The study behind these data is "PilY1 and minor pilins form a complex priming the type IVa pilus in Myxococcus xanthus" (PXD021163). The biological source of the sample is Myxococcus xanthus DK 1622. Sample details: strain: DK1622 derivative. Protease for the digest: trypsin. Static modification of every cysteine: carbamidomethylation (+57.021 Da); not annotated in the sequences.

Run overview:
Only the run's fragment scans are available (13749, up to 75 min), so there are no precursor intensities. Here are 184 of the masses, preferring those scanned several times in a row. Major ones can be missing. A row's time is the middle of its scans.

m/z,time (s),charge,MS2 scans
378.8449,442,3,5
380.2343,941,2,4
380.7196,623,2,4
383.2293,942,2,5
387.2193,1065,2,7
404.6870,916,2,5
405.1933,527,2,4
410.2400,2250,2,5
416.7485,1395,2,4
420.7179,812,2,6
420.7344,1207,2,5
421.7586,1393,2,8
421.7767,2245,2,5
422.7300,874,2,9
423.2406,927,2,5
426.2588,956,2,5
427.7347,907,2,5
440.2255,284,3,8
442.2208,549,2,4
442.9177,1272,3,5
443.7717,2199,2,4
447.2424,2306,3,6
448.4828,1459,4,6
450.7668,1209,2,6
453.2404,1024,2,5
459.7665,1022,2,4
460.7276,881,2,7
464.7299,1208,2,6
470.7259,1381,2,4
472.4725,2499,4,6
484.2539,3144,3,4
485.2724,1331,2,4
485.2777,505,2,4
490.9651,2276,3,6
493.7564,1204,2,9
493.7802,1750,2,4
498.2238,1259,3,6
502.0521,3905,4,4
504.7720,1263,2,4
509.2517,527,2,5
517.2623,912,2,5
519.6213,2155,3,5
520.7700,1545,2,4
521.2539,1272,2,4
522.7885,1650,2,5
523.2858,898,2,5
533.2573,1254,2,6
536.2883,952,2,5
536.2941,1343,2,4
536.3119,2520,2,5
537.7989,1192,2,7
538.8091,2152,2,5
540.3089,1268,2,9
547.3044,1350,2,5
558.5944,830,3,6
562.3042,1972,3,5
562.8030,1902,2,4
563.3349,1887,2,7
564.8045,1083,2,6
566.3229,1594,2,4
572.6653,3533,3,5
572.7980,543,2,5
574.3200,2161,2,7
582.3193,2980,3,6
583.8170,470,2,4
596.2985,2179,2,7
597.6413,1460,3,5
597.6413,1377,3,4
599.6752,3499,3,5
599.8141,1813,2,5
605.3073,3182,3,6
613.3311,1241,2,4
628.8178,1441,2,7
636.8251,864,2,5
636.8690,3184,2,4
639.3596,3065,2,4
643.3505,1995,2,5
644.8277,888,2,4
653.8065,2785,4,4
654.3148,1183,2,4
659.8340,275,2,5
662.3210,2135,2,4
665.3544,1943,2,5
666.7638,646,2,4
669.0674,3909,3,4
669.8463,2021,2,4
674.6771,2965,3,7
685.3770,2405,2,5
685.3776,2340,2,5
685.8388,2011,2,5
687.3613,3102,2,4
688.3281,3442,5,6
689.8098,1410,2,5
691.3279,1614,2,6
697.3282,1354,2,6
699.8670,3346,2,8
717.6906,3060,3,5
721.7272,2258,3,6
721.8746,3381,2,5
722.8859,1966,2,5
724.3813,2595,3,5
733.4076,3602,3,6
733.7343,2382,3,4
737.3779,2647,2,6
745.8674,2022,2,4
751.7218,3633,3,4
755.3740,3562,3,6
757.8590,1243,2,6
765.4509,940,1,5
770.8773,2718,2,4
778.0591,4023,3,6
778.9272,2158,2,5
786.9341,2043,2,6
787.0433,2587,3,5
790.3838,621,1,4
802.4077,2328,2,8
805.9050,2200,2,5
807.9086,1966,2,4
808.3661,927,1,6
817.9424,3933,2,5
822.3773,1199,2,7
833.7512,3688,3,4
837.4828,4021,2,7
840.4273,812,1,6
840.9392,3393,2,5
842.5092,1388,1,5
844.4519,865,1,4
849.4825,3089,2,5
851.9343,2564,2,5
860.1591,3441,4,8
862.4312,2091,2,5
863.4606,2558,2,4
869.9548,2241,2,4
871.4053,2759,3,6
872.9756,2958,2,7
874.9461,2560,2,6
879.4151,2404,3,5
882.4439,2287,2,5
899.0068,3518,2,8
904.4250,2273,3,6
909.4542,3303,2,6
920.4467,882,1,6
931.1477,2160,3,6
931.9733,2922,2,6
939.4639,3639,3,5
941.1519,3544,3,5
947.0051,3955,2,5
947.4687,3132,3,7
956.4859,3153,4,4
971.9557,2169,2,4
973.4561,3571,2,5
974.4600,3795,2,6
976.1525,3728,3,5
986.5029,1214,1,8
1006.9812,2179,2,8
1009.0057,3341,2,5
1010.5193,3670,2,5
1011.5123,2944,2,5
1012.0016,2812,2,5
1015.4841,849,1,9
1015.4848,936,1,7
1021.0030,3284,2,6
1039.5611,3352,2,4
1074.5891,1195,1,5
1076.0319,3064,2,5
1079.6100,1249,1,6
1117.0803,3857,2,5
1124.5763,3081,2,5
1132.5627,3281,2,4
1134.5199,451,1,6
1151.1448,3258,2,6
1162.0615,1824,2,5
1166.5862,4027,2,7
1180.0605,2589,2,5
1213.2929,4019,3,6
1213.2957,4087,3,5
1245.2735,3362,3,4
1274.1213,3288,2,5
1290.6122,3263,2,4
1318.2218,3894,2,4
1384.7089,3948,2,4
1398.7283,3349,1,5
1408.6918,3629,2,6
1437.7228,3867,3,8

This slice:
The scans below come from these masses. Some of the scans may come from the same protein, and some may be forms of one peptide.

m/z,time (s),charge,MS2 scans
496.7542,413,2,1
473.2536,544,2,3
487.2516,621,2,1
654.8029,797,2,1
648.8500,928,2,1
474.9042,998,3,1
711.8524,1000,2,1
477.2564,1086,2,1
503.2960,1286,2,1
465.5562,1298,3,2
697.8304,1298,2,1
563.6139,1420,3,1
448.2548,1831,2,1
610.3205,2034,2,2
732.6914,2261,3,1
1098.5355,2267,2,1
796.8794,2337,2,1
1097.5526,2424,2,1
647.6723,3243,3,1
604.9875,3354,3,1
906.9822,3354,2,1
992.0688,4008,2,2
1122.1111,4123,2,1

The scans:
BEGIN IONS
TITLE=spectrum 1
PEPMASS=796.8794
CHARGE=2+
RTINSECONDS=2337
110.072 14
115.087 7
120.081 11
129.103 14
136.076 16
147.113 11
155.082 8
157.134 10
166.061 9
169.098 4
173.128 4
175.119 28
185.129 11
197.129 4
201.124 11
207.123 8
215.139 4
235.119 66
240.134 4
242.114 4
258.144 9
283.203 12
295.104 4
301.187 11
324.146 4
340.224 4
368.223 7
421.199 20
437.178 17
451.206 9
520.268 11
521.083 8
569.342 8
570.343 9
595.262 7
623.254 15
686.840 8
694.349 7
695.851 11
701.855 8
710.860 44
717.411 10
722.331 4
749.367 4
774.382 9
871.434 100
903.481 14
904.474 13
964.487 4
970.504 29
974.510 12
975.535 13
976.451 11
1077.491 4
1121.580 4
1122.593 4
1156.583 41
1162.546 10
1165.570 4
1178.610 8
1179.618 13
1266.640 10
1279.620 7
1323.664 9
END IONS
Fragment assignments: 175.119 y1 +R, 774.382 y6, 871.434 y7 +P, 970.504 y8 +V, 1156.583 y9 +W, 695.851 y11^2 +PH, 437.178 b4, 623.254 b5 +W, 722.331 b6 +V, 686.840 y11-H2O^2, 595.262 a5, 421.199 PHW internal, 520.268 PHWV internal, 110.072 Imm-H
Top candidate: SDPHWVPPLEMER 0.99
Source protein: N-acetyltransferase domain-containing protein (MXAN_3747, Q1D5Z4)

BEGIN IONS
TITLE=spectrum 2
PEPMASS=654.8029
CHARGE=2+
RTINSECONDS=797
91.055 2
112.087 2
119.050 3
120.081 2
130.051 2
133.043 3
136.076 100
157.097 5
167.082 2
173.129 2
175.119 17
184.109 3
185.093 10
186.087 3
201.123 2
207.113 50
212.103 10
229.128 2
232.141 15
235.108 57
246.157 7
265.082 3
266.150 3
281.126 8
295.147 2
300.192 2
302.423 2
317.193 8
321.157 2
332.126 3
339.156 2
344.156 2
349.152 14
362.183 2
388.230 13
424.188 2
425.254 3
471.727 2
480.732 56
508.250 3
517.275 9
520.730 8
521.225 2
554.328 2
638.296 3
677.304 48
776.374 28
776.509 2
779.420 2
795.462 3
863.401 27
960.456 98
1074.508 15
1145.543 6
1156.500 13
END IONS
Fragment assignments: 175.119 y1 +R, 246.157 y2 +A, 317.193 y3 +A, 388.230 y4 +A, 517.275 y5 +E, 677.304 y6 +C, 339.156 y6^2, 776.374 y7 +V, 863.401 y8 +S, 960.456 y9 +P, 480.732 y9^2, 1074.508 y10 +N, 1145.543 y11 +A, 235.108 b2 +YA, 349.152 b3 +N, 229.128 y2-NH3, 471.727 y9-H2O^2, 332.126 b3-NH3, 207.113 a2, 321.157 a3, 157.097 PS-CO internal, 167.082 PS-H2O internal, 184.109 NP-CO internal, 185.093 PS internal, 186.087 AN internal, 212.103 NP internal, 112.087 Imm-R-NH3, 133.043 Imm-C(cam), 136.076 Imm-Y
Top candidate: YANPSVCEAAAR 0.99
Source protein: Lipoprotein (MXAN_3690, Q1D646)

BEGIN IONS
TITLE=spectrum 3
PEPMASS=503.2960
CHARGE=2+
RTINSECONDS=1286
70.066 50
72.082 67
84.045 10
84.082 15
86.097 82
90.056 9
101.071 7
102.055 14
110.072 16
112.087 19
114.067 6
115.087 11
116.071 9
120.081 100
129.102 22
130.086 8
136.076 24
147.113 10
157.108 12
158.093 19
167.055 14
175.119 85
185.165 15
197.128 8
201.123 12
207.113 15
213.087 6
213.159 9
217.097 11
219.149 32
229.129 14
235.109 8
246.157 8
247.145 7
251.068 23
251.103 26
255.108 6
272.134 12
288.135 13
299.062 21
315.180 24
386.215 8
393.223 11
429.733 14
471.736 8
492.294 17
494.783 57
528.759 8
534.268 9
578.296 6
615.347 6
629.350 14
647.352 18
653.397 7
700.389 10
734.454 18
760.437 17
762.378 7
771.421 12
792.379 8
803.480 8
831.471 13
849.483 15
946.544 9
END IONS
Fragment assignments: 175.119 y1 +R, 246.157 y2 +A, 734.454 y6, 849.483 y7 +D, 272.134 b2 +RD, 534.268 b4 +YV, 647.352 b5 +I, 760.437 b6 +L, 831.471 b7 +A, 157.108 y1-H2O, 158.093 y1-NH3, 229.129 y2-NH3, 255.108 b2-NH3, 803.480 a7, 494.783 parent-NH3^2, 185.165 VI-CO internal, 213.159 VI internal, 72.082 Imm-V, 86.097 Imm-L/I, 112.087 Imm-R-NH3, 136.076 Imm-Y
Top candidate: RDYVILAR 0.99
Source protein: Lipoprotein (MXAN_3690, Q1D646)

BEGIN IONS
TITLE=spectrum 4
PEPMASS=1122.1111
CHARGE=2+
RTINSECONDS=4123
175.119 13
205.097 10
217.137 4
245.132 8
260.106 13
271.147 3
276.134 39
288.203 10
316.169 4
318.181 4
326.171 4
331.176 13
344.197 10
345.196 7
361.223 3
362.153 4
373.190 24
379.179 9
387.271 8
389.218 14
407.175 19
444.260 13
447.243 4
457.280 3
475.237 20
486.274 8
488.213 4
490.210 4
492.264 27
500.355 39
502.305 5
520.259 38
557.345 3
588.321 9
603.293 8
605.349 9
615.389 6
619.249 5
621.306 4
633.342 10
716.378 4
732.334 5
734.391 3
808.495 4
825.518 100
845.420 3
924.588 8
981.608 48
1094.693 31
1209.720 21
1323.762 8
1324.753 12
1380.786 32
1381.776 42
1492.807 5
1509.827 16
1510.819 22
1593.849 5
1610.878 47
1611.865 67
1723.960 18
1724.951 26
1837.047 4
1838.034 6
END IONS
Fragment assignments: 175.119 y1 +R, 288.203 y2 +L, 387.271 y3 +V, 500.355 y4 +L, 825.518 y7 +PLD, 924.588 y8 +V, 981.608 y9 +G, 1094.693 y10 +I, 1209.720 y11 +D, 1323.762 y12 +N, 1380.786 y13 +G, 1509.827 y14 +E, 1610.878 y15 +T, 1723.960 y16 +I, 1837.047 y17 +L, 205.097 b2 +FG, 276.134 b3 +A, 407.175 b4 +M, 520.259 b5 +L, 633.342 b6 +I, 734.391 b7 +T, 808.495 y7-NH3, 1492.807 y14-NH3, 1593.849 y15-NH3, 716.378 b7-H2O, 845.420 b8-H2O, 379.179 a4, 492.264 a5, 605.349 a6, 217.137 ML-CO internal, 245.132 ML internal, 260.106 GAM internal, 316.169 AML internal, 326.171 PLD internal, 373.190 GAML internal, 1510.819 y14 isotope, 1724.951 y16 isotope
Top candidate: FGAMLITEGNDIGVPLDLVLR 0.99
Source protein: Outer membrane protein beta-barrel domain-containing protein (MXAN_7340, Q1CVX0)

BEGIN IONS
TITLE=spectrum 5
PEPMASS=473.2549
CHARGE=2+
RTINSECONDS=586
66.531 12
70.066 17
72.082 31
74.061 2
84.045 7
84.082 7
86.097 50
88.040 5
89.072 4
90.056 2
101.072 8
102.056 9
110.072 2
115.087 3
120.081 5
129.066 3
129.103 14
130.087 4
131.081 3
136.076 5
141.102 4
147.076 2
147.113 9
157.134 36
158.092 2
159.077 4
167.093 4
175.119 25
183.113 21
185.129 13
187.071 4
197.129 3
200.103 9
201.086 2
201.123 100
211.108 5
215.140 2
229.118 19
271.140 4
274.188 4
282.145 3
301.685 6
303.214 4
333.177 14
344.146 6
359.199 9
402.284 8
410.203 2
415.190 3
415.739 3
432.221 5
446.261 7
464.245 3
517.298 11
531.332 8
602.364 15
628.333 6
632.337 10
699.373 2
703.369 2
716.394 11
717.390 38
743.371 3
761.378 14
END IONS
Fragment assignments: 175.119 y1 +R, 303.214 y2 +K, 402.284 y3 +V, 602.364 y5 +AE, 301.685 y5^2, 717.390 y6 +D, 359.199 y6^2, 415.739 y7^2 +L, 229.118 b2 +DL, 344.146 b3 +D, 158.092 y1-NH3, 699.373 y6-H2O, 211.108 b2-H2O, 88.040 a1, 201.123 a2, 464.245 parent-H2O^2, 159.077 DA-CO internal, 187.071 DA internal, 201.086 AE internal, 72.082 Imm-V, 84.045 Imm-E-H2O, 84.082 Imm-K-NH3, 86.097 Imm-L/I, 102.056 Imm-E
Top candidate: DLDAEVKR 0.99
Source protein: N-acetyltransferase domain-containing protein (MXAN_3747, Q1D5Z4)

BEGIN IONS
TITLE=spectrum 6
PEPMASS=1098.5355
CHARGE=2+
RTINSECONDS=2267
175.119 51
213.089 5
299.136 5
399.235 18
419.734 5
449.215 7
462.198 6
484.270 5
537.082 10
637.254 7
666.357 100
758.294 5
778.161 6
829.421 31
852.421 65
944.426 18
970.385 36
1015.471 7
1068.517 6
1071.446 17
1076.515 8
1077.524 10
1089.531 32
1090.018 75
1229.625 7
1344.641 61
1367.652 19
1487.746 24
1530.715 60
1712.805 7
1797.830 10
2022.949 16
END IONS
Fragment assignments: 175.119 y1 +R, 666.357 y5, 852.421 y7 +AD, 1367.652 y12, 1797.830 y16, 399.235 b3 +RIE, 829.421 b7, 1229.625 b11, 1344.641 b12 +D, 1530.715 b14 +AD, 449.215 y3-NH3, 2022.949 y18-NH3, 1712.805 b16-H2O, 1089.531 parent-H2O^2, 1090.018 parent-NH3^2
Top candidate: RIEFGPEGELTDADTVYQR 0.90
Source protein: DUF4292 domain-containing protein (MXAN_4668, Q1D3D9)

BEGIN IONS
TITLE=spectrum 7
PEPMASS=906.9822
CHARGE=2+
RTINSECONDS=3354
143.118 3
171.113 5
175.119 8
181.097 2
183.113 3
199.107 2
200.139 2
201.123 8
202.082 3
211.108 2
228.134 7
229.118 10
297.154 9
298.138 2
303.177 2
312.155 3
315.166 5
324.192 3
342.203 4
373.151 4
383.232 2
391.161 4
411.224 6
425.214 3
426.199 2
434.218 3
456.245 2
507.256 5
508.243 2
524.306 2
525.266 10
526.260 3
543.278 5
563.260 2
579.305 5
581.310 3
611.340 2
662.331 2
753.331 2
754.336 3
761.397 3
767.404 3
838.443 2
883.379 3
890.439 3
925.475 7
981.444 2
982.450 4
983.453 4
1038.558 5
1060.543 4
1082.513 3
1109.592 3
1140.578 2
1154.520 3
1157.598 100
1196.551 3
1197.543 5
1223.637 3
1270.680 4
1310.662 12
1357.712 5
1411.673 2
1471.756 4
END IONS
Fragment assignments: 175.119 y1 +R, 303.177 y2 +Q, 434.218 y3 +M, 563.260 y4 +E, 662.331 y5 +V, 761.397 y6 +V, 890.439 y7 +E, 1060.543 y9 +GL, 1157.598 y10 +P, 579.305 y10^2, 1270.680 y11 +I, 1357.712 y12 +S, 1471.756 y13 +N, 229.118 b2 +EV, 342.203 b3 +L, 456.245 b4 +N, 543.278 b5 +S, 1140.578 y10-NH3, 211.108 b2-H2O, 324.192 b3-H2O, 525.266 b5-H2O, 201.123 a2, 143.118 GL-CO internal, 171.113 GL internal, 200.139 LN-CO internal, 202.082 NS internal, 228.134 LN internal, 297.154 LNS-H2O internal, 315.166 LNS internal
Top candidate: EVLNSIPGLEVVEMQR 0.99
Source protein: Iron-sulfur cluster binding protein (MXAN_0286, Q1DFK7)
Looks chimeric with: EFNISNALSASVGVSYR/2 at m/z 907.45, with 391.161 b3, 425.214 y3, 767.404 y7, 838.443 y8, 925.475 y9, 1038.558 y10, 1109.592 y11, 1223.637 y12, 1310.662 y13

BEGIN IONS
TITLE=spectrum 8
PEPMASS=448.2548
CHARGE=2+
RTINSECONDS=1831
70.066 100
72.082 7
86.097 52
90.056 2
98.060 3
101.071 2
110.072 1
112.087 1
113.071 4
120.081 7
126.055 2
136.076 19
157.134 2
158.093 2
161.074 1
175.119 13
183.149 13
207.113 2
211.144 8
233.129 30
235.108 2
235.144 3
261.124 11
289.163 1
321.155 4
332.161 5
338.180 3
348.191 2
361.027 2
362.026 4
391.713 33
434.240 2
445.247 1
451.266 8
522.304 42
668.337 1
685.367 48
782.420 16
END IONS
Fragment assignments: 175.119 y1 +R, 338.180 y2 +Y, 451.266 y3 +L, 522.304 y4 +A, 685.367 y5 +Y, 782.420 y6 +P, 391.713 y6^2, 211.144 b2 +LP, 445.247 b4 +YA, 158.093 y1-NH3, 321.155 y2-NH3, 434.240 y3-NH3, 668.337 y5-NH3, 183.149 a2, 207.113 YA-CO internal, 233.129 PY-CO internal, 235.108 YA internal, 261.124 PY internal, 332.161 PYA internal, 348.191 YAL internal, 70.066 Imm-P, 86.097 Imm-L/I, 112.087 Imm-R-NH3, 136.076 Imm-Y
Top candidate: LPYALYR 0.99
Source protein: N-acetyltransferase domain-containing protein (MXAN_3747, Q1D5Z4)

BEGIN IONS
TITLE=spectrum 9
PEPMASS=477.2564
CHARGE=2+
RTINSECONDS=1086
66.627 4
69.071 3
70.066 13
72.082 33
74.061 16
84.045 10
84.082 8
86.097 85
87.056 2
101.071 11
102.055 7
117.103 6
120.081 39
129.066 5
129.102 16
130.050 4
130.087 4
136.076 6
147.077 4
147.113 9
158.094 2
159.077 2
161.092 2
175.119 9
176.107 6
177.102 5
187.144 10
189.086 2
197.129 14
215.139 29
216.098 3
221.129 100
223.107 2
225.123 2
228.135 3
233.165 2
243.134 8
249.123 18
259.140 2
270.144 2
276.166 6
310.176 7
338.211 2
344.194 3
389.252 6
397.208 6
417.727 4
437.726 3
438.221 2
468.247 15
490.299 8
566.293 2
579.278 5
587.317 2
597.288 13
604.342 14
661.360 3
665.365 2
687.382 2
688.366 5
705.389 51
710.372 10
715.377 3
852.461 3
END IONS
Fragment assignments: 175.119 y1 +R, 276.166 y2 +T, 389.252 y3 +L, 490.299 y4 +T, 604.342 y5 +N, 705.389 y6 +T, 852.461 y7 +F, 249.123 b2 +TF, 158.094 y1-NH3, 259.140 y2-NH3, 587.317 y5-NH3, 687.382 y6-H2O, 688.366 y6-NH3, 344.194 y6-H2O^2, 417.727 y7-H2O^2, 74.061 a1, 221.129 a2, 468.247 parent-H2O^2, 187.144 TL-CO internal, 197.129 TL-H2O internal, 215.139 TL internal, 216.098 TN internal, 86.097 Imm-L/I, 87.056 Imm-N, 120.081 Imm-F
Top candidate: TFTNTLTR 0.99
Source protein: Lipoprotein (MXAN_0962, Q1DDQ0)

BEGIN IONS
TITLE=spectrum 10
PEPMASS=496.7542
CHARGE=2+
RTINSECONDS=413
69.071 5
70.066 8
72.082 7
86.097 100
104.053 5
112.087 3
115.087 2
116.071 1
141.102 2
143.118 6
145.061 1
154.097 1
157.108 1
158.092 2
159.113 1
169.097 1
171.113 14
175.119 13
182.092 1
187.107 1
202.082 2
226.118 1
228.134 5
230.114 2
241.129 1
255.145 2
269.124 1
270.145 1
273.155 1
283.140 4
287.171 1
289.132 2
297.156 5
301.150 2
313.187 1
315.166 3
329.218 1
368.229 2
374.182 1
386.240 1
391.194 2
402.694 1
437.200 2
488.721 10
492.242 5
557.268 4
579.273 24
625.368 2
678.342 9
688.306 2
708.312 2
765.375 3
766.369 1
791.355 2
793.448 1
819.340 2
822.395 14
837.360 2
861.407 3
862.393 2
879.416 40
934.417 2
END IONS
Fragment assignments: 175.119 y1 +R, 391.194 y3 +SE, 492.242 y4 +T, 579.273 y5 +S, 678.342 y6 +V, 765.375 y7 +S, 822.395 y8 +G, 879.416 y9 +G, 171.113 b2 +IG, 228.134 b3 +G, 315.166 b4 +S, 157.108 y1-H2O, 158.092 y1-NH3, 374.182 y7-H2O^2, 402.694 y8-H2O^2, 861.407 y9-H2O, 862.393 y9-NH3, 297.156 b4-H2O, 143.118 a2, 287.171 a4, 145.061 GS internal, 159.113 SV-CO internal, 169.097 SV-H2O internal, 187.107 SV internal, 202.082 GGS internal, 301.150 GGSV internal, 72.082 Imm-V, 86.097 Imm-L/I, 112.087 Imm-R-NH3
Top candidate: IGGSVSTSER 0.99
Source protein: Lipoprotein (MXAN_3690, Q1D646)
Looks chimeric with: REAAEMMR/2 at m/z 497.23, with 437.200 y3, 557.268 b5, 688.306 b6, 708.312 y6, 837.360 y7

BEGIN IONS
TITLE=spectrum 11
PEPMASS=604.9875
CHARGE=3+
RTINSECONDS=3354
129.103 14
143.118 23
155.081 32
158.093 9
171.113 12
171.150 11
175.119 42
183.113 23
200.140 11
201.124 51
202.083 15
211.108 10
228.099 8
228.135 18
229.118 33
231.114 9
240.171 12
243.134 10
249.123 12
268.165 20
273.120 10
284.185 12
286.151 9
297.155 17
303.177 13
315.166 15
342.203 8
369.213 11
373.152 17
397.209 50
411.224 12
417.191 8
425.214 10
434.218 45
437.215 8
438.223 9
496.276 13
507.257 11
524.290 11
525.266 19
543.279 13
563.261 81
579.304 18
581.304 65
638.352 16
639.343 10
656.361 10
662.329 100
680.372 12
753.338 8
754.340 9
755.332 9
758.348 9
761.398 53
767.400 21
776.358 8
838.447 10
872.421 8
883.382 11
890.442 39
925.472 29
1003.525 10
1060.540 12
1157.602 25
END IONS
The same neutral mass as scan 7, at another charge and at about the same time. The peaks in common include scan 7's y3, y4, y5, y6, y7, y9, y10 and y10^2.
Fragment assignments: 175.119 y1 +R, 303.177 y2 +Q, 434.218 y3 +M, 563.261 y4 +E, 662.329 y5 +V, 761.398 y6 +V, 890.442 y7 +E, 1003.525 y8 +L, 1060.540 y9 +G, 1157.602 y10 +P, 579.304 y10^2, 229.118 b2 +EV, 342.203 b3 +L, 543.279 b5 +NS, 656.361 b6 +I, 158.093 y1-NH3, 286.151 y2-NH3, 417.191 y3-NH3, 437.215 y7-NH3^2, 211.108 b2-H2O, 525.266 b5-H2O, 638.352 b6-H2O, 201.124 a2, 143.118 GL-CO internal, 155.081 PG internal, 171.113 GL internal, 200.140 LN-CO internal, 202.083 NS internal, 228.135 LN internal, 243.134 LE internal, 268.165 IPG internal, 297.155 LNS-H2O internal, 315.166 LNS internal, 397.209 PGLE internal, 496.276 PGLEV internal
Top candidate: EVLNSIPGLEVVEMQR 0.99
Source protein: Iron-sulfur cluster binding protein (MXAN_0286, Q1DFK7)

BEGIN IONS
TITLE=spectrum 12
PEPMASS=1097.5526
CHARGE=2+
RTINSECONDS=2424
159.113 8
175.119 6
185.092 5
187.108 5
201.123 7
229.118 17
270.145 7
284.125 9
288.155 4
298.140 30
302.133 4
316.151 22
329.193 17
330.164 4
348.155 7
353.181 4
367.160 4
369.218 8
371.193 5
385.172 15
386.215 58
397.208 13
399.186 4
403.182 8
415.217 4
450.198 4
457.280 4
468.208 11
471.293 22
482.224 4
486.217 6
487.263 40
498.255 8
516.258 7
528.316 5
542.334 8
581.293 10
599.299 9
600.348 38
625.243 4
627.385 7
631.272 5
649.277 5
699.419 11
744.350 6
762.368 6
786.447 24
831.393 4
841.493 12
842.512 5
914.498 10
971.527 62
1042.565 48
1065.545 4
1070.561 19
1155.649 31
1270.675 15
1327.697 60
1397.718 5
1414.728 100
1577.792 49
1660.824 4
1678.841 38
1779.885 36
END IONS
Fragment assignments: 175.119 y1 +R, 329.193 y3 +PG, 386.215 y4 +G, 487.263 y5 +T, 600.348 y6 +L, 699.419 y7 +V, 786.447 y8 +S, 914.498 y9 +Q, 971.527 y10 +G, 1042.565 y11 +A, 1155.649 y12 +L, 1270.675 y13 +D, 1327.697 y14 +G, 1414.728 y15 +S, 1577.792 y16 +Y, 1678.841 y17 +T, 1779.885 y18 +T, 229.118 b2 +ID, 316.151 b3 +S, 415.217 b4 +V, 1660.824 y17-H2O, 298.140 b3-H2O, 397.208 b4-H2O, 498.255 b5-H2O, 599.299 b6-H2O, 762.368 b7-H2O, 201.123 a2, 288.155 a3, 159.113 SV-CO internal, 187.108 SV internal, 284.125 DSV-H2O internal, 302.133 DSV internal, 403.182 DSVT internal
Top candidate: IDSVTTYSGDLAGQSVLTGPGR 0.99
Source protein: Lipoprotein (MXAN_3690, Q1D646)

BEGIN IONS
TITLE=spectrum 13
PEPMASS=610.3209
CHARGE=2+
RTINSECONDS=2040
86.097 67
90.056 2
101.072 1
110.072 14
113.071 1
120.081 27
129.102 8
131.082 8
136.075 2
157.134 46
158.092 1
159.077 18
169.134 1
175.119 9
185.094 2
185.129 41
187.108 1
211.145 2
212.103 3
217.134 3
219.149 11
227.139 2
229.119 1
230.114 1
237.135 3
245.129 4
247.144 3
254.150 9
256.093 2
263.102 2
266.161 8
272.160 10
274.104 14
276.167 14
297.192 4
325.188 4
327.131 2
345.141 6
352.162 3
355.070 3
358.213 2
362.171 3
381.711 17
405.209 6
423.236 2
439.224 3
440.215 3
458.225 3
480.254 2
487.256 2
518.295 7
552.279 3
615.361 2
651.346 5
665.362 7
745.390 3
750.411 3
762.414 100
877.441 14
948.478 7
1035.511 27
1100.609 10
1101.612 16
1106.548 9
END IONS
Fragment assignments: 175.119 y1 +R, 276.167 y2 +T, 405.209 y3 +E, 518.295 y4 +L, 665.362 y5 +F, 762.414 y6 +P, 381.711 y6^2, 877.441 y7 +D, 439.224 y7^2, 948.478 y8 +A, 1035.511 y9 +S, 1106.548 y10 +A, 185.129 b2 +LA, 272.160 b3 +S, 458.225 b5 +AD, 158.092 y1-NH3, 745.390 y6-NH3, 254.150 b3-H2O, 325.188 b4-H2O, 440.215 b5-H2O, 157.134 a2, 131.082 AS-CO internal, 159.077 AS internal, 212.103 ASA-H2O internal, 217.134 PF-CO internal, 230.114 ASA internal, 245.129 PF internal, 256.093 SAD-H2O internal, 274.104 SAD internal, 345.141 ASAD internal, 358.213 PFL internal, 487.256 PFLE internal, 86.097 Imm-L/I, 120.081 Imm-F
Top candidate: LASADPFLETR 0.99
Source protein: Lipoprotein (MXAN_3690, Q1D646)
Looks chimeric with: VFDVHKPGPVVVETFR/3 at m/z 609.34, with 247.144 b2, 362.171 b3, 423.236 y3, 552.279 y4, 651.346 y5, 750.411 y6, 1100.609 y10

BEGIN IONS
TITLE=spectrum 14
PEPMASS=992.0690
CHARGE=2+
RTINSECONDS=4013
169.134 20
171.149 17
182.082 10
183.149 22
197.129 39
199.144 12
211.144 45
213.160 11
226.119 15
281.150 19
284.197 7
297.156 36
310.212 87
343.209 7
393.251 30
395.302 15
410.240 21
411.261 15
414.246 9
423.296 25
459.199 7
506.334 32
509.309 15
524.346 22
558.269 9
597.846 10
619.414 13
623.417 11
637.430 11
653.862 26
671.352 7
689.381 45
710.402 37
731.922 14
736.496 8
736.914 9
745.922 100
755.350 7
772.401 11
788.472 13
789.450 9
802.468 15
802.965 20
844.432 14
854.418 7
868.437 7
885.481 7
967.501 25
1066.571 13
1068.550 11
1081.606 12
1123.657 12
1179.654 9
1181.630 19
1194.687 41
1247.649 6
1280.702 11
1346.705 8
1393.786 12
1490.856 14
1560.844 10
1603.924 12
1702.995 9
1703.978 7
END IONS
Fragment assignments: 182.082 y1 +Y, 281.150 y2 +V, 789.450 y7, 1247.649 y11, 1346.705 y12 +V, 1560.844 y14 +TI, 211.144 b2 +IP, 310.212 b3 +V, 423.296 b4 +L, 524.346 b5 +T, 637.430 b6 +I, 736.496 b7 +V, 1123.657 b10 +SYH, 1194.687 b11 +A, 597.846 b11^2, 710.402 b13^2 +PQ, 745.922 b14^2 +A, 1603.924 b15 +L, 802.468 b15^2, 1702.995 b16 +V, 506.334 b5-H2O, 619.414 b6-H2O, 736.914 b14-H2O^2, 183.149 a2, 395.302 a4, 169.134 PV-CO internal, 171.149 VV-CO internal, 197.129 PV internal, 199.144 VV internal, 213.160 VL internal, 226.119 PQ internal, 284.197 ALV internal, 297.156 APQ internal, 410.240 PQAL internal, 411.261 PVLT internal, 459.199 SYHA internal, 509.309 PQALV internal, 623.417 PVLTIV internal, 802.965 b15^2 isotope
Top candidate: IPVLTIVSYHAPQALVVY 0.99
Source protein: Lipoprotein (MXAN_3690, Q1D646)

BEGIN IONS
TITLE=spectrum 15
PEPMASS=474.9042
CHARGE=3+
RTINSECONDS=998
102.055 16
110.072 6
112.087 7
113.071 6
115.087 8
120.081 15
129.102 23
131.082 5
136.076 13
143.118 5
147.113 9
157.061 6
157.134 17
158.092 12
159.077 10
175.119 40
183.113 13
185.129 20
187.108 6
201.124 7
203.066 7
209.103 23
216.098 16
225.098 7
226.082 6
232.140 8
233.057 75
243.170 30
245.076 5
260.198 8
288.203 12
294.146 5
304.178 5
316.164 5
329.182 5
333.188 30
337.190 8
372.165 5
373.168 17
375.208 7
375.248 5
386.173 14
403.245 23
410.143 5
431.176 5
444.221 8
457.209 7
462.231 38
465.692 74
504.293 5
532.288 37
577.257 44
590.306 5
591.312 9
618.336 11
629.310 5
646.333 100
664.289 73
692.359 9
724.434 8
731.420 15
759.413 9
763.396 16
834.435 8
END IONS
Fragment assignments: 175.119 y1 +R, 232.140 y2 +G, 333.188 y3 +T, 462.231 y4 +E, 577.257 y5 +D, 664.289 y6 +S, 304.178 b2 +RF, 403.245 b3 +V, 532.288 b4 +E, 646.333 b5 +N, 759.413 b6 +I, 158.092 y1-NH3, 316.164 y3-NH3, 444.221 y4-H2O, 629.310 b5-NH3, 375.248 a3, 504.293 a4, 618.336 a5, 731.420 a6, 131.082 TG-CO internal, 159.077 TG internal, 183.113 IS-H2O internal, 201.124 IS internal, 203.066 SD internal, 245.076 DE internal, 102.055 Imm-E, 112.087 Imm-R-NH3, 120.081 Imm-F
Top candidate: RFVENISDETGR 0.99
Source protein: Lipoprotein (MXAN_3690, Q1D646)

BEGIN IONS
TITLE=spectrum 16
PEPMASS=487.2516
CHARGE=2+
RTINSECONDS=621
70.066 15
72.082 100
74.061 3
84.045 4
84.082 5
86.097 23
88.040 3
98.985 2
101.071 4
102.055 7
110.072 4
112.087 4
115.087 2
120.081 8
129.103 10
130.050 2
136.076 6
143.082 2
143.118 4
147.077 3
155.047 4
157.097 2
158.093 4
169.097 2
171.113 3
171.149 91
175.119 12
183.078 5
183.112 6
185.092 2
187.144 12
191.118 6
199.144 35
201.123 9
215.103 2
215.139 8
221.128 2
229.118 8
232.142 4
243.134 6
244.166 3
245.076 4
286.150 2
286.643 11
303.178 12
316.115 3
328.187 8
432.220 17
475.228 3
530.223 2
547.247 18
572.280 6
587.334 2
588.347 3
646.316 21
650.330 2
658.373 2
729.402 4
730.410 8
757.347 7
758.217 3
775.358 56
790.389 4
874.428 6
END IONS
Fragment assignments: 175.119 y1 +R, 232.142 y2 +G, 303.178 y3 +A, 432.220 y4 +E, 547.247 y5 +D, 646.316 y6 +V, 775.358 y7 +E, 874.428 y8 +V, 199.144 b2 +VV, 328.187 b3 +E, 158.093 y1-NH3, 286.150 y3-NH3, 530.223 y5-NH3, 757.347 y7-H2O, 171.149 a2, 201.123 VE-CO internal, 215.103 VD internal, 229.118 VE internal, 245.076 DE internal, 316.115 DEA internal, 72.082 Imm-V, 84.045 Imm-E-H2O, 88.040 Imm-D, 102.055 Imm-E, 112.087 Imm-R-NH3
Top candidate: VVEVDEAGR 0.99
Source protein: DUF4292 domain-containing protein (MXAN_4668, Q1D3D9)

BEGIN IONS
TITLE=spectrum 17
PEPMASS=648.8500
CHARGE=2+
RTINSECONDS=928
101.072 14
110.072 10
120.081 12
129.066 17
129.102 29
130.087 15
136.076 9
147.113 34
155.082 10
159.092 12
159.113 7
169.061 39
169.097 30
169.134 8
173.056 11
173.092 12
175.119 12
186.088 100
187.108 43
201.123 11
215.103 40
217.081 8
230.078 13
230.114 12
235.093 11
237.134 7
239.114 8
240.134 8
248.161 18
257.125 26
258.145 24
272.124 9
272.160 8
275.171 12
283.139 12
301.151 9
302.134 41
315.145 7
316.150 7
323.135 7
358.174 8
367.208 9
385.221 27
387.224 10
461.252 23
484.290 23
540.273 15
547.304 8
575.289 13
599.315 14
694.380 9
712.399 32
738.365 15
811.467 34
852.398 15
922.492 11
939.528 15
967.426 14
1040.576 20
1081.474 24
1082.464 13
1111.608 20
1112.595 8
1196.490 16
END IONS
Fragment assignments: 147.113 y1 +K, 248.161 y2 +T, 385.221 y3 +H, 484.290 y4 +V, 599.315 y5 +D, 712.399 y6 +L, 811.467 y7 +V, 939.528 y8 +Q, 1040.576 y9 +T, 1111.608 y10 +A, 186.088 b2 +GQ, 257.125 b3 +A, 358.174 b4 +T, 129.102 y1-H2O, 130.087 y1-NH3, 367.208 y3-H2O, 922.492 y8-NH3, 547.304 y10-H2O^2, 169.061 b2-NH3, 239.114 b3-H2O, 155.082 AT-H2O internal, 173.092 AT internal, 187.108 DV-CO internal, 215.103 DV internal, 230.114 TQ internal, 237.134 VH internal, 283.139 QAT-H2O internal, 301.151 QAT internal, 101.072 Imm-Q, 110.072 Imm-H
Top candidate: GQATQVLDVHTK 0.99
Source protein: DUF4292 domain-containing protein (MXAN_4668, Q1D3D9)

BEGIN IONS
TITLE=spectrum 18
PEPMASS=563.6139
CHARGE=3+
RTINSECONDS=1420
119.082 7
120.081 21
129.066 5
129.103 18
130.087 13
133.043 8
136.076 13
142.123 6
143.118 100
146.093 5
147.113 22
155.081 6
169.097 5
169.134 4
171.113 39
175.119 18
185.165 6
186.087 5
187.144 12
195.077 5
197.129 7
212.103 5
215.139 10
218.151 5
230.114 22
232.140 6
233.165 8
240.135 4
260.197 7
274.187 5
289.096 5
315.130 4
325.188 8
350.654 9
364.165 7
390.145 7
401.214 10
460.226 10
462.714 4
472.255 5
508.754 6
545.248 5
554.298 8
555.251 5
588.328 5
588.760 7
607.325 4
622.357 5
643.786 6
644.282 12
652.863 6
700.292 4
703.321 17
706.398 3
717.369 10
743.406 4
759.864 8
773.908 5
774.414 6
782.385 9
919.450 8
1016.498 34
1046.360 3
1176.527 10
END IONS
Fragment assignments: 147.113 y1 +K, 260.197 y2 +I, 622.357 y5 +FNT, 782.385 y6 +C, 919.450 y7 +H, 460.226 y7^2, 1016.498 y8 +P, 508.754 y8^2, 1176.527 y9 +C, 703.321 y11^2 +TQ, 759.864 y12^2 +I, 171.113 b2 +AV, 129.103 y1-H2O, 130.087 y1-NH3, 643.786 y10-H2O^2, 644.282 y10-NH3^2, 143.118 a2, 187.144 IT-CO internal, 197.129 IT-H2O internal, 212.103 TQ-H2O internal, 215.139 IT internal, 230.114 TQ internal, 289.096 QC internal, 390.145 TQC internal, 120.081 Imm-F, 133.043 Imm-C(cam)
Top candidate: AVITQCPHCFNTIK 0.99
Source protein: Iron-sulfur cluster binding protein (MXAN_0286, Q1DFK7)

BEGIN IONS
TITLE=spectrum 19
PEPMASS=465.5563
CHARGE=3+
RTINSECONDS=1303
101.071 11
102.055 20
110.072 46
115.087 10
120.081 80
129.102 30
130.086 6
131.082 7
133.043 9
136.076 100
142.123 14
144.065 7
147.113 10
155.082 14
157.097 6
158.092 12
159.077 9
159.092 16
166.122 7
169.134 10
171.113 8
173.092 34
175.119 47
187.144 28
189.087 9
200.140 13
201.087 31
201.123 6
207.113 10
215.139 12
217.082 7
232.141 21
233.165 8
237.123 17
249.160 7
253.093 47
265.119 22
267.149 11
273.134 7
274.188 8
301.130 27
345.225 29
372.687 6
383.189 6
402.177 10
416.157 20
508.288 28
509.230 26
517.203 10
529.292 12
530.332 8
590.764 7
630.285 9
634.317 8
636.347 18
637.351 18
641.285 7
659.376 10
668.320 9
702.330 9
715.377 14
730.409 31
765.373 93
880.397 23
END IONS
Fragment assignments: 175.119 y1 +R, 232.141 y2 +G, 345.225 y3 +L, 508.288 y4 +Y, 668.320 y5 +C, 765.373 y6 +P, 383.189 y6^2, 880.397 y7 +D, 509.230 y8^2 +H, 590.764 y9^2 +Y, 641.285 y10^2 +T, 215.139 b2 +LT, 630.285 b5 +YHD, 158.092 y1-NH3, 187.144 a2, 171.113 LG internal, 237.123 TY-CO internal, 253.093 HD internal, 265.119 TY internal, 273.134 YH-CO internal, 301.130 YH internal, 402.177 TYH internal, 416.157 YHD internal, 517.203 TYHD internal, 110.072 Imm-H, 133.043 Imm-C(cam), 136.076 Imm-Y
Top candidate: LTYHDPCYLGR 0.99
Source protein: Iron-sulfur cluster binding protein (MXAN_0286, Q1DFK7)

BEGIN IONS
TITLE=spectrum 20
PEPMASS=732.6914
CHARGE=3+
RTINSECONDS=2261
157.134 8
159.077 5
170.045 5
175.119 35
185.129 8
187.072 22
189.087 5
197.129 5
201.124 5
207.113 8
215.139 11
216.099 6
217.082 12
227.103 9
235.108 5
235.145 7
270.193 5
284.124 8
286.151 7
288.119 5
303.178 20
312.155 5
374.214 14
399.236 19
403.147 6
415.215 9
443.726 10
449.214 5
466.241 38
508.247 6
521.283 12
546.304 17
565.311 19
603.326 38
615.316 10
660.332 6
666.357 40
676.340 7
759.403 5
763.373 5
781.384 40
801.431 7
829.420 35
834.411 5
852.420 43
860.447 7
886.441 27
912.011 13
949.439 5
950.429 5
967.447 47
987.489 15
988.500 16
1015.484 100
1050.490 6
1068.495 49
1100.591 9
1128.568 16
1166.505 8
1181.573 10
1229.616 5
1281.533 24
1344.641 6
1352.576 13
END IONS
Same neutral mass as scan 6, at another charge and at about the same time. Shared peaks include scan 6's b3, b7, b11, b12, y1, y5 and y7.
Fragment assignments: 175.119 y1 +R, 303.178 y2 +Q, 466.241 y3 +Y, 565.311 y4 +V, 666.357 y5 +T, 781.384 y6 +D, 852.420 y7 +A, 967.447 y8 +D, 1068.495 y9 +T, 1181.573 y10 +L, 270.193 b2 +RI, 399.236 b3 +E, 546.304 b4 +F, 603.326 b5 +G, 829.420 b7 +PE, 415.215 b7^2, 886.441 b8 +G, 443.726 b8^2, 1015.484 b9 +E, 508.247 b9^2, 1128.568 b10 +L, 1229.616 b11 +T, 615.316 b11^2, 1344.641 b12 +D, 286.151 y2-NH3, 449.214 y3-NH3, 763.373 y6-H2O, 834.411 y7-H2O, 949.439 y8-H2O, 950.429 y8-NH3, 1050.490 y9-H2O, 801.431 a7, 987.489 a9, 159.077 EG-CO internal, 187.072 EG internal, 189.087 TD-CO internal, 197.129 LT-H2O internal, 201.124 TV internal, 215.139 LT internal, 217.082 TD internal, 227.103 PE internal, 284.124 GPE internal, 288.119 TDA internal, 403.147 TDAD internal, 988.500 a9 isotope
Top candidate: RIEFGPEGELTDADTVYQR 0.99
Source protein: DUF4292 domain-containing protein (MXAN_4668, Q1D3D9)

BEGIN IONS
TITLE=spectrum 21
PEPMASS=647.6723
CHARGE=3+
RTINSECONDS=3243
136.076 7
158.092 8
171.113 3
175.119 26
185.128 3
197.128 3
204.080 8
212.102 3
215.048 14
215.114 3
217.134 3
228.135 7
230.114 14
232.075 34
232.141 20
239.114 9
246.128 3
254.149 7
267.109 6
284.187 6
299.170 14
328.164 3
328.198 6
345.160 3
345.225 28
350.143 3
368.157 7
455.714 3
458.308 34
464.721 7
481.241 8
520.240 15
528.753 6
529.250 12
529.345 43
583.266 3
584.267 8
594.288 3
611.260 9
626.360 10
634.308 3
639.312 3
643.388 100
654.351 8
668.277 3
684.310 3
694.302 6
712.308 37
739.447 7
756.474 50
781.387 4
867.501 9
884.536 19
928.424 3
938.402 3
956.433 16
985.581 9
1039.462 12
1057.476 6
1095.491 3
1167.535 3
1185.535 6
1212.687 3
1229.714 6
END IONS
Fragment assignments: 175.119 y1 +R, 232.141 y2 +G, 345.225 y3 +L, 458.308 y4 +L, 529.345 y5 +A, 643.388 y6 +N, 756.474 y7 +L, 884.536 y8 +Q, 985.581 y9 +T, 232.075 b2 +AC, 345.160 b3 +I, 611.260 b5 +EH, 712.308 b6 +T, 956.433 b8 +PF, 1057.476 b9 +T, 1185.535 b10 +Q, 158.092 y1-NH3, 215.114 y2-NH3, 328.198 y3-NH3, 626.360 y6-NH3, 739.447 y7-NH3, 867.501 y8-NH3, 694.302 b6-H2O, 1039.462 b9-H2O, 520.240 b9-H2O^2, 1167.535 b10-H2O, 584.267 b10-H2O^2, 204.080 a2, 583.266 a5, 684.310 a6, 171.113 LG internal, 185.128 AL internal, 212.102 TQ-H2O internal, 228.135 LN internal, 230.114 TQ internal, 239.114 HT internal, 267.109 EH internal, 299.170 LNA internal, 368.157 EHT internal, 481.241 IEHT internal
Top candidate: ACIEHTPFTQLNALLGR 0.99
Source protein: Lipoprotein (MXAN_3690, Q1D646)

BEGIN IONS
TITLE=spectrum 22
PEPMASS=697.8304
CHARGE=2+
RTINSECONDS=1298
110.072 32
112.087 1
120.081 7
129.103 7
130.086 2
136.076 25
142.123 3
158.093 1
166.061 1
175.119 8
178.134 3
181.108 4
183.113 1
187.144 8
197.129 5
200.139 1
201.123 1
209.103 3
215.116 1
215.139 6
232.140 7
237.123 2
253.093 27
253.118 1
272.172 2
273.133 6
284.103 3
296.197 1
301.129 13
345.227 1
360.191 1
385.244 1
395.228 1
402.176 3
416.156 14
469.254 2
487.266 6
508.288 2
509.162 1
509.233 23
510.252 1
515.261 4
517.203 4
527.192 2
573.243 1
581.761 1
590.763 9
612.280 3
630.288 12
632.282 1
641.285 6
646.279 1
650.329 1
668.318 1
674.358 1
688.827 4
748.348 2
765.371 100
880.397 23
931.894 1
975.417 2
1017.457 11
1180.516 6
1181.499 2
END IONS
Same neutral mass as scan 19, at another charge and at about the same time. Recurring here: that scan's y3, y4, y5, y6, y7, y8^2, y9^2 and y10^2.
Fragment assignments: 175.119 y1 +R, 232.140 y2 +G, 345.227 y3 +L, 508.288 y4 +Y, 668.318 y5 +C, 765.371 y6 +P, 880.397 y7 +D, 1017.457 y8 +H, 509.233 y8^2, 1180.516 y9 +Y, 590.763 y9^2, 641.285 y10^2 +T, 215.139 b2 +LT, 515.261 b4 +YH, 630.288 b5 +D, 158.093 y1-NH3, 215.116 y2-NH3, 748.348 y6-NH3, 581.761 y9-H2O^2, 632.282 y10-H2O^2, 197.129 b2-H2O, 360.191 b3-H2O, 612.280 b5-H2O, 187.144 a2, 487.266 a4, 688.827 parent-H2O^2, 253.093 HD internal, 273.133 YH-CO internal, 301.129 YH internal, 402.176 TYH internal, 416.156 YHD internal, 517.203 TYHD internal, 110.072 Imm-H, 112.087 Imm-R-NH3, 136.076 Imm-Y
Top candidate: LTYHDPCYLGR 0.99
Source protein: Iron-sulfur cluster binding protein (MXAN_0286, Q1DFK7)

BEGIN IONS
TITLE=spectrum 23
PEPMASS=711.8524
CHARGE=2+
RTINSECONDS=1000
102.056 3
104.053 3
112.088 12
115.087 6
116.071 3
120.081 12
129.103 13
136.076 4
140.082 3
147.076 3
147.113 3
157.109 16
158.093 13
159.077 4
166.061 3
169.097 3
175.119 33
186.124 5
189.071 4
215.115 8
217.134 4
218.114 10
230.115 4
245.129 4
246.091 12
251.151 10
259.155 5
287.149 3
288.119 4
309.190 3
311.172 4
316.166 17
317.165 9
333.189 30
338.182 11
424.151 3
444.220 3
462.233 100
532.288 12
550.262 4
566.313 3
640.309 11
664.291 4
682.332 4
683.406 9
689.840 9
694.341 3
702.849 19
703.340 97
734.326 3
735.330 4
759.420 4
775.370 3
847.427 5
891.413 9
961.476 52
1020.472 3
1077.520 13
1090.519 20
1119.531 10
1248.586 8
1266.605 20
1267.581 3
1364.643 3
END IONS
Same neutral mass as scan 15, in a different charge state and at about the same time. The peaks in common include that scan's b4, b6, y1, y3, y4 and y6.
Fragment assignments: 175.119 y1 +R, 333.189 y3 +TG, 462.233 y4 +E, 664.291 y6 +SD, 891.413 y8 +NI, 1020.472 y9 +E, 1119.531 y10 +V, 1266.605 y11 +F, 532.288 b4, 759.420 b6 +NI, 961.476 b8 +SD, 1090.519 b9 +E, 1248.586 b11 +TG, 157.109 y1-H2O, 158.093 y1-NH3, 215.115 y2-NH3, 316.166 y3-NH3, 444.220 y4-H2O, 287.149 b2-NH3, 702.849 parent-H2O^2, 703.340 parent-NH3^2, 159.077 TG internal, 288.119 ETG internal, 102.056 Imm-E, 112.088 Imm-R-NH3, 120.081 Imm-F
Top candidate: RFVENISDETGR 0.99
Source protein: Lipoprotein (MXAN_3690, Q1D646)

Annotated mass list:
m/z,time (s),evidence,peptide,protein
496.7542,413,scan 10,IGGSVSTSER,Lipoprotein (Q1D646)
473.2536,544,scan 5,DLDAEVKR,N-acetyltransferase domain-containing protein (Q1D5Z4)
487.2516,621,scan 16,VVEVDEAGR,DUF4292 domain-containing protein (Q1D3D9)
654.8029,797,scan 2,YANPSVCEAAAR,Lipoprotein (Q1D646)
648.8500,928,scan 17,GQATQVLDVHTK,DUF4292 domain-containing protein (Q1D3D9)
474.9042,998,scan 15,RFVENISDETGR,Lipoprotein (Q1D646)
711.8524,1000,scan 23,RFVENISDETGR,Lipoprotein (Q1D646)
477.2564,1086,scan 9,TFTNTLTR,Lipoprotein (Q1DDQ0)
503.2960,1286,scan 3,RDYVILAR,Lipoprotein (Q1D646)
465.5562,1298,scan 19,LTYHDPCYLGR,Iron-sulfur cluster binding protein (Q1DFK7)
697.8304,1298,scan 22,LTYHDPCYLGR,Iron-sulfur cluster binding protein (Q1DFK7)
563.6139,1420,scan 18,AVITQCPHCFNTIK,Iron-sulfur cluster binding protein (Q1DFK7)
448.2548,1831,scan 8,LPYALYR,N-acetyltransferase domain-containing protein (Q1D5Z4)
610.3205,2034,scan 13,LASADPFLETR,Lipoprotein (Q1D646)
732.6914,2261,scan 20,RIEFGPEGELTDADTVYQR,DUF4292 domain-containing protein (Q1D3D9)
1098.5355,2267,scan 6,RIEFGPEGELTDADTVYQR,DUF4292 domain-containing protein (Q1D3D9)
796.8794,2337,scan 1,SDPHWVPPLEMER,N-acetyltransferase domain-containing protein (Q1D5Z4)
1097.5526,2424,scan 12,IDSVTTYSGDLAGQSVLTGPGR,Lipoprotein (Q1D646)
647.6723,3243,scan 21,ACIEHTPFTQLNALLGR,Lipoprotein (Q1D646)
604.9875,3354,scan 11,EVLNSIPGLEVVEMQR,Iron-sulfur cluster binding protein (Q1DFK7)
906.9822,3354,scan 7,EVLNSIPGLEVVEMQR,Iron-sulfur cluster binding protein (Q1DFK7)
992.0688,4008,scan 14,IPVLTIVSYHAPQALVVY,Lipoprotein (Q1D646)
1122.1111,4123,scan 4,FGAMLITEGNDIGVPLDLVLR,Outer membrane protein beta-barrel domain-containing protein (Q1CVX0)

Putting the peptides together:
- Scans 1, 5 and 8: 3 peptides of N-acetyltransferase domain-containing protein (MXAN_3747, Q1D5Z4). These scans cover residues 35-54 and 222-229 of its 390 residues.
- Scans 2, 3, 10, 12, 13, 14, 15, 21 and 23: 8 peptides of Lipoprotein (MXAN_3690, Q1D646). These scans cover residues 66-77, 93-109, 208-239, 247-258, 264-282 and 302-319 of its 319 residues.
- Scans 6, 16, 17 and 20: 3 peptides of DUF4292 domain-containing protein (MXAN_4668, Q1D3D9). These scans cover residues 20-38, 167-178 and 251-259 of its 278 residues.
- Scans 7, 11, 18, 19 and 22: 3 peptides of Iron-sulfur cluster binding protein (MXAN_0286, Q1DFK7). These scans cover residues 520-533, 571-581 and 591-606 of its 735 residues.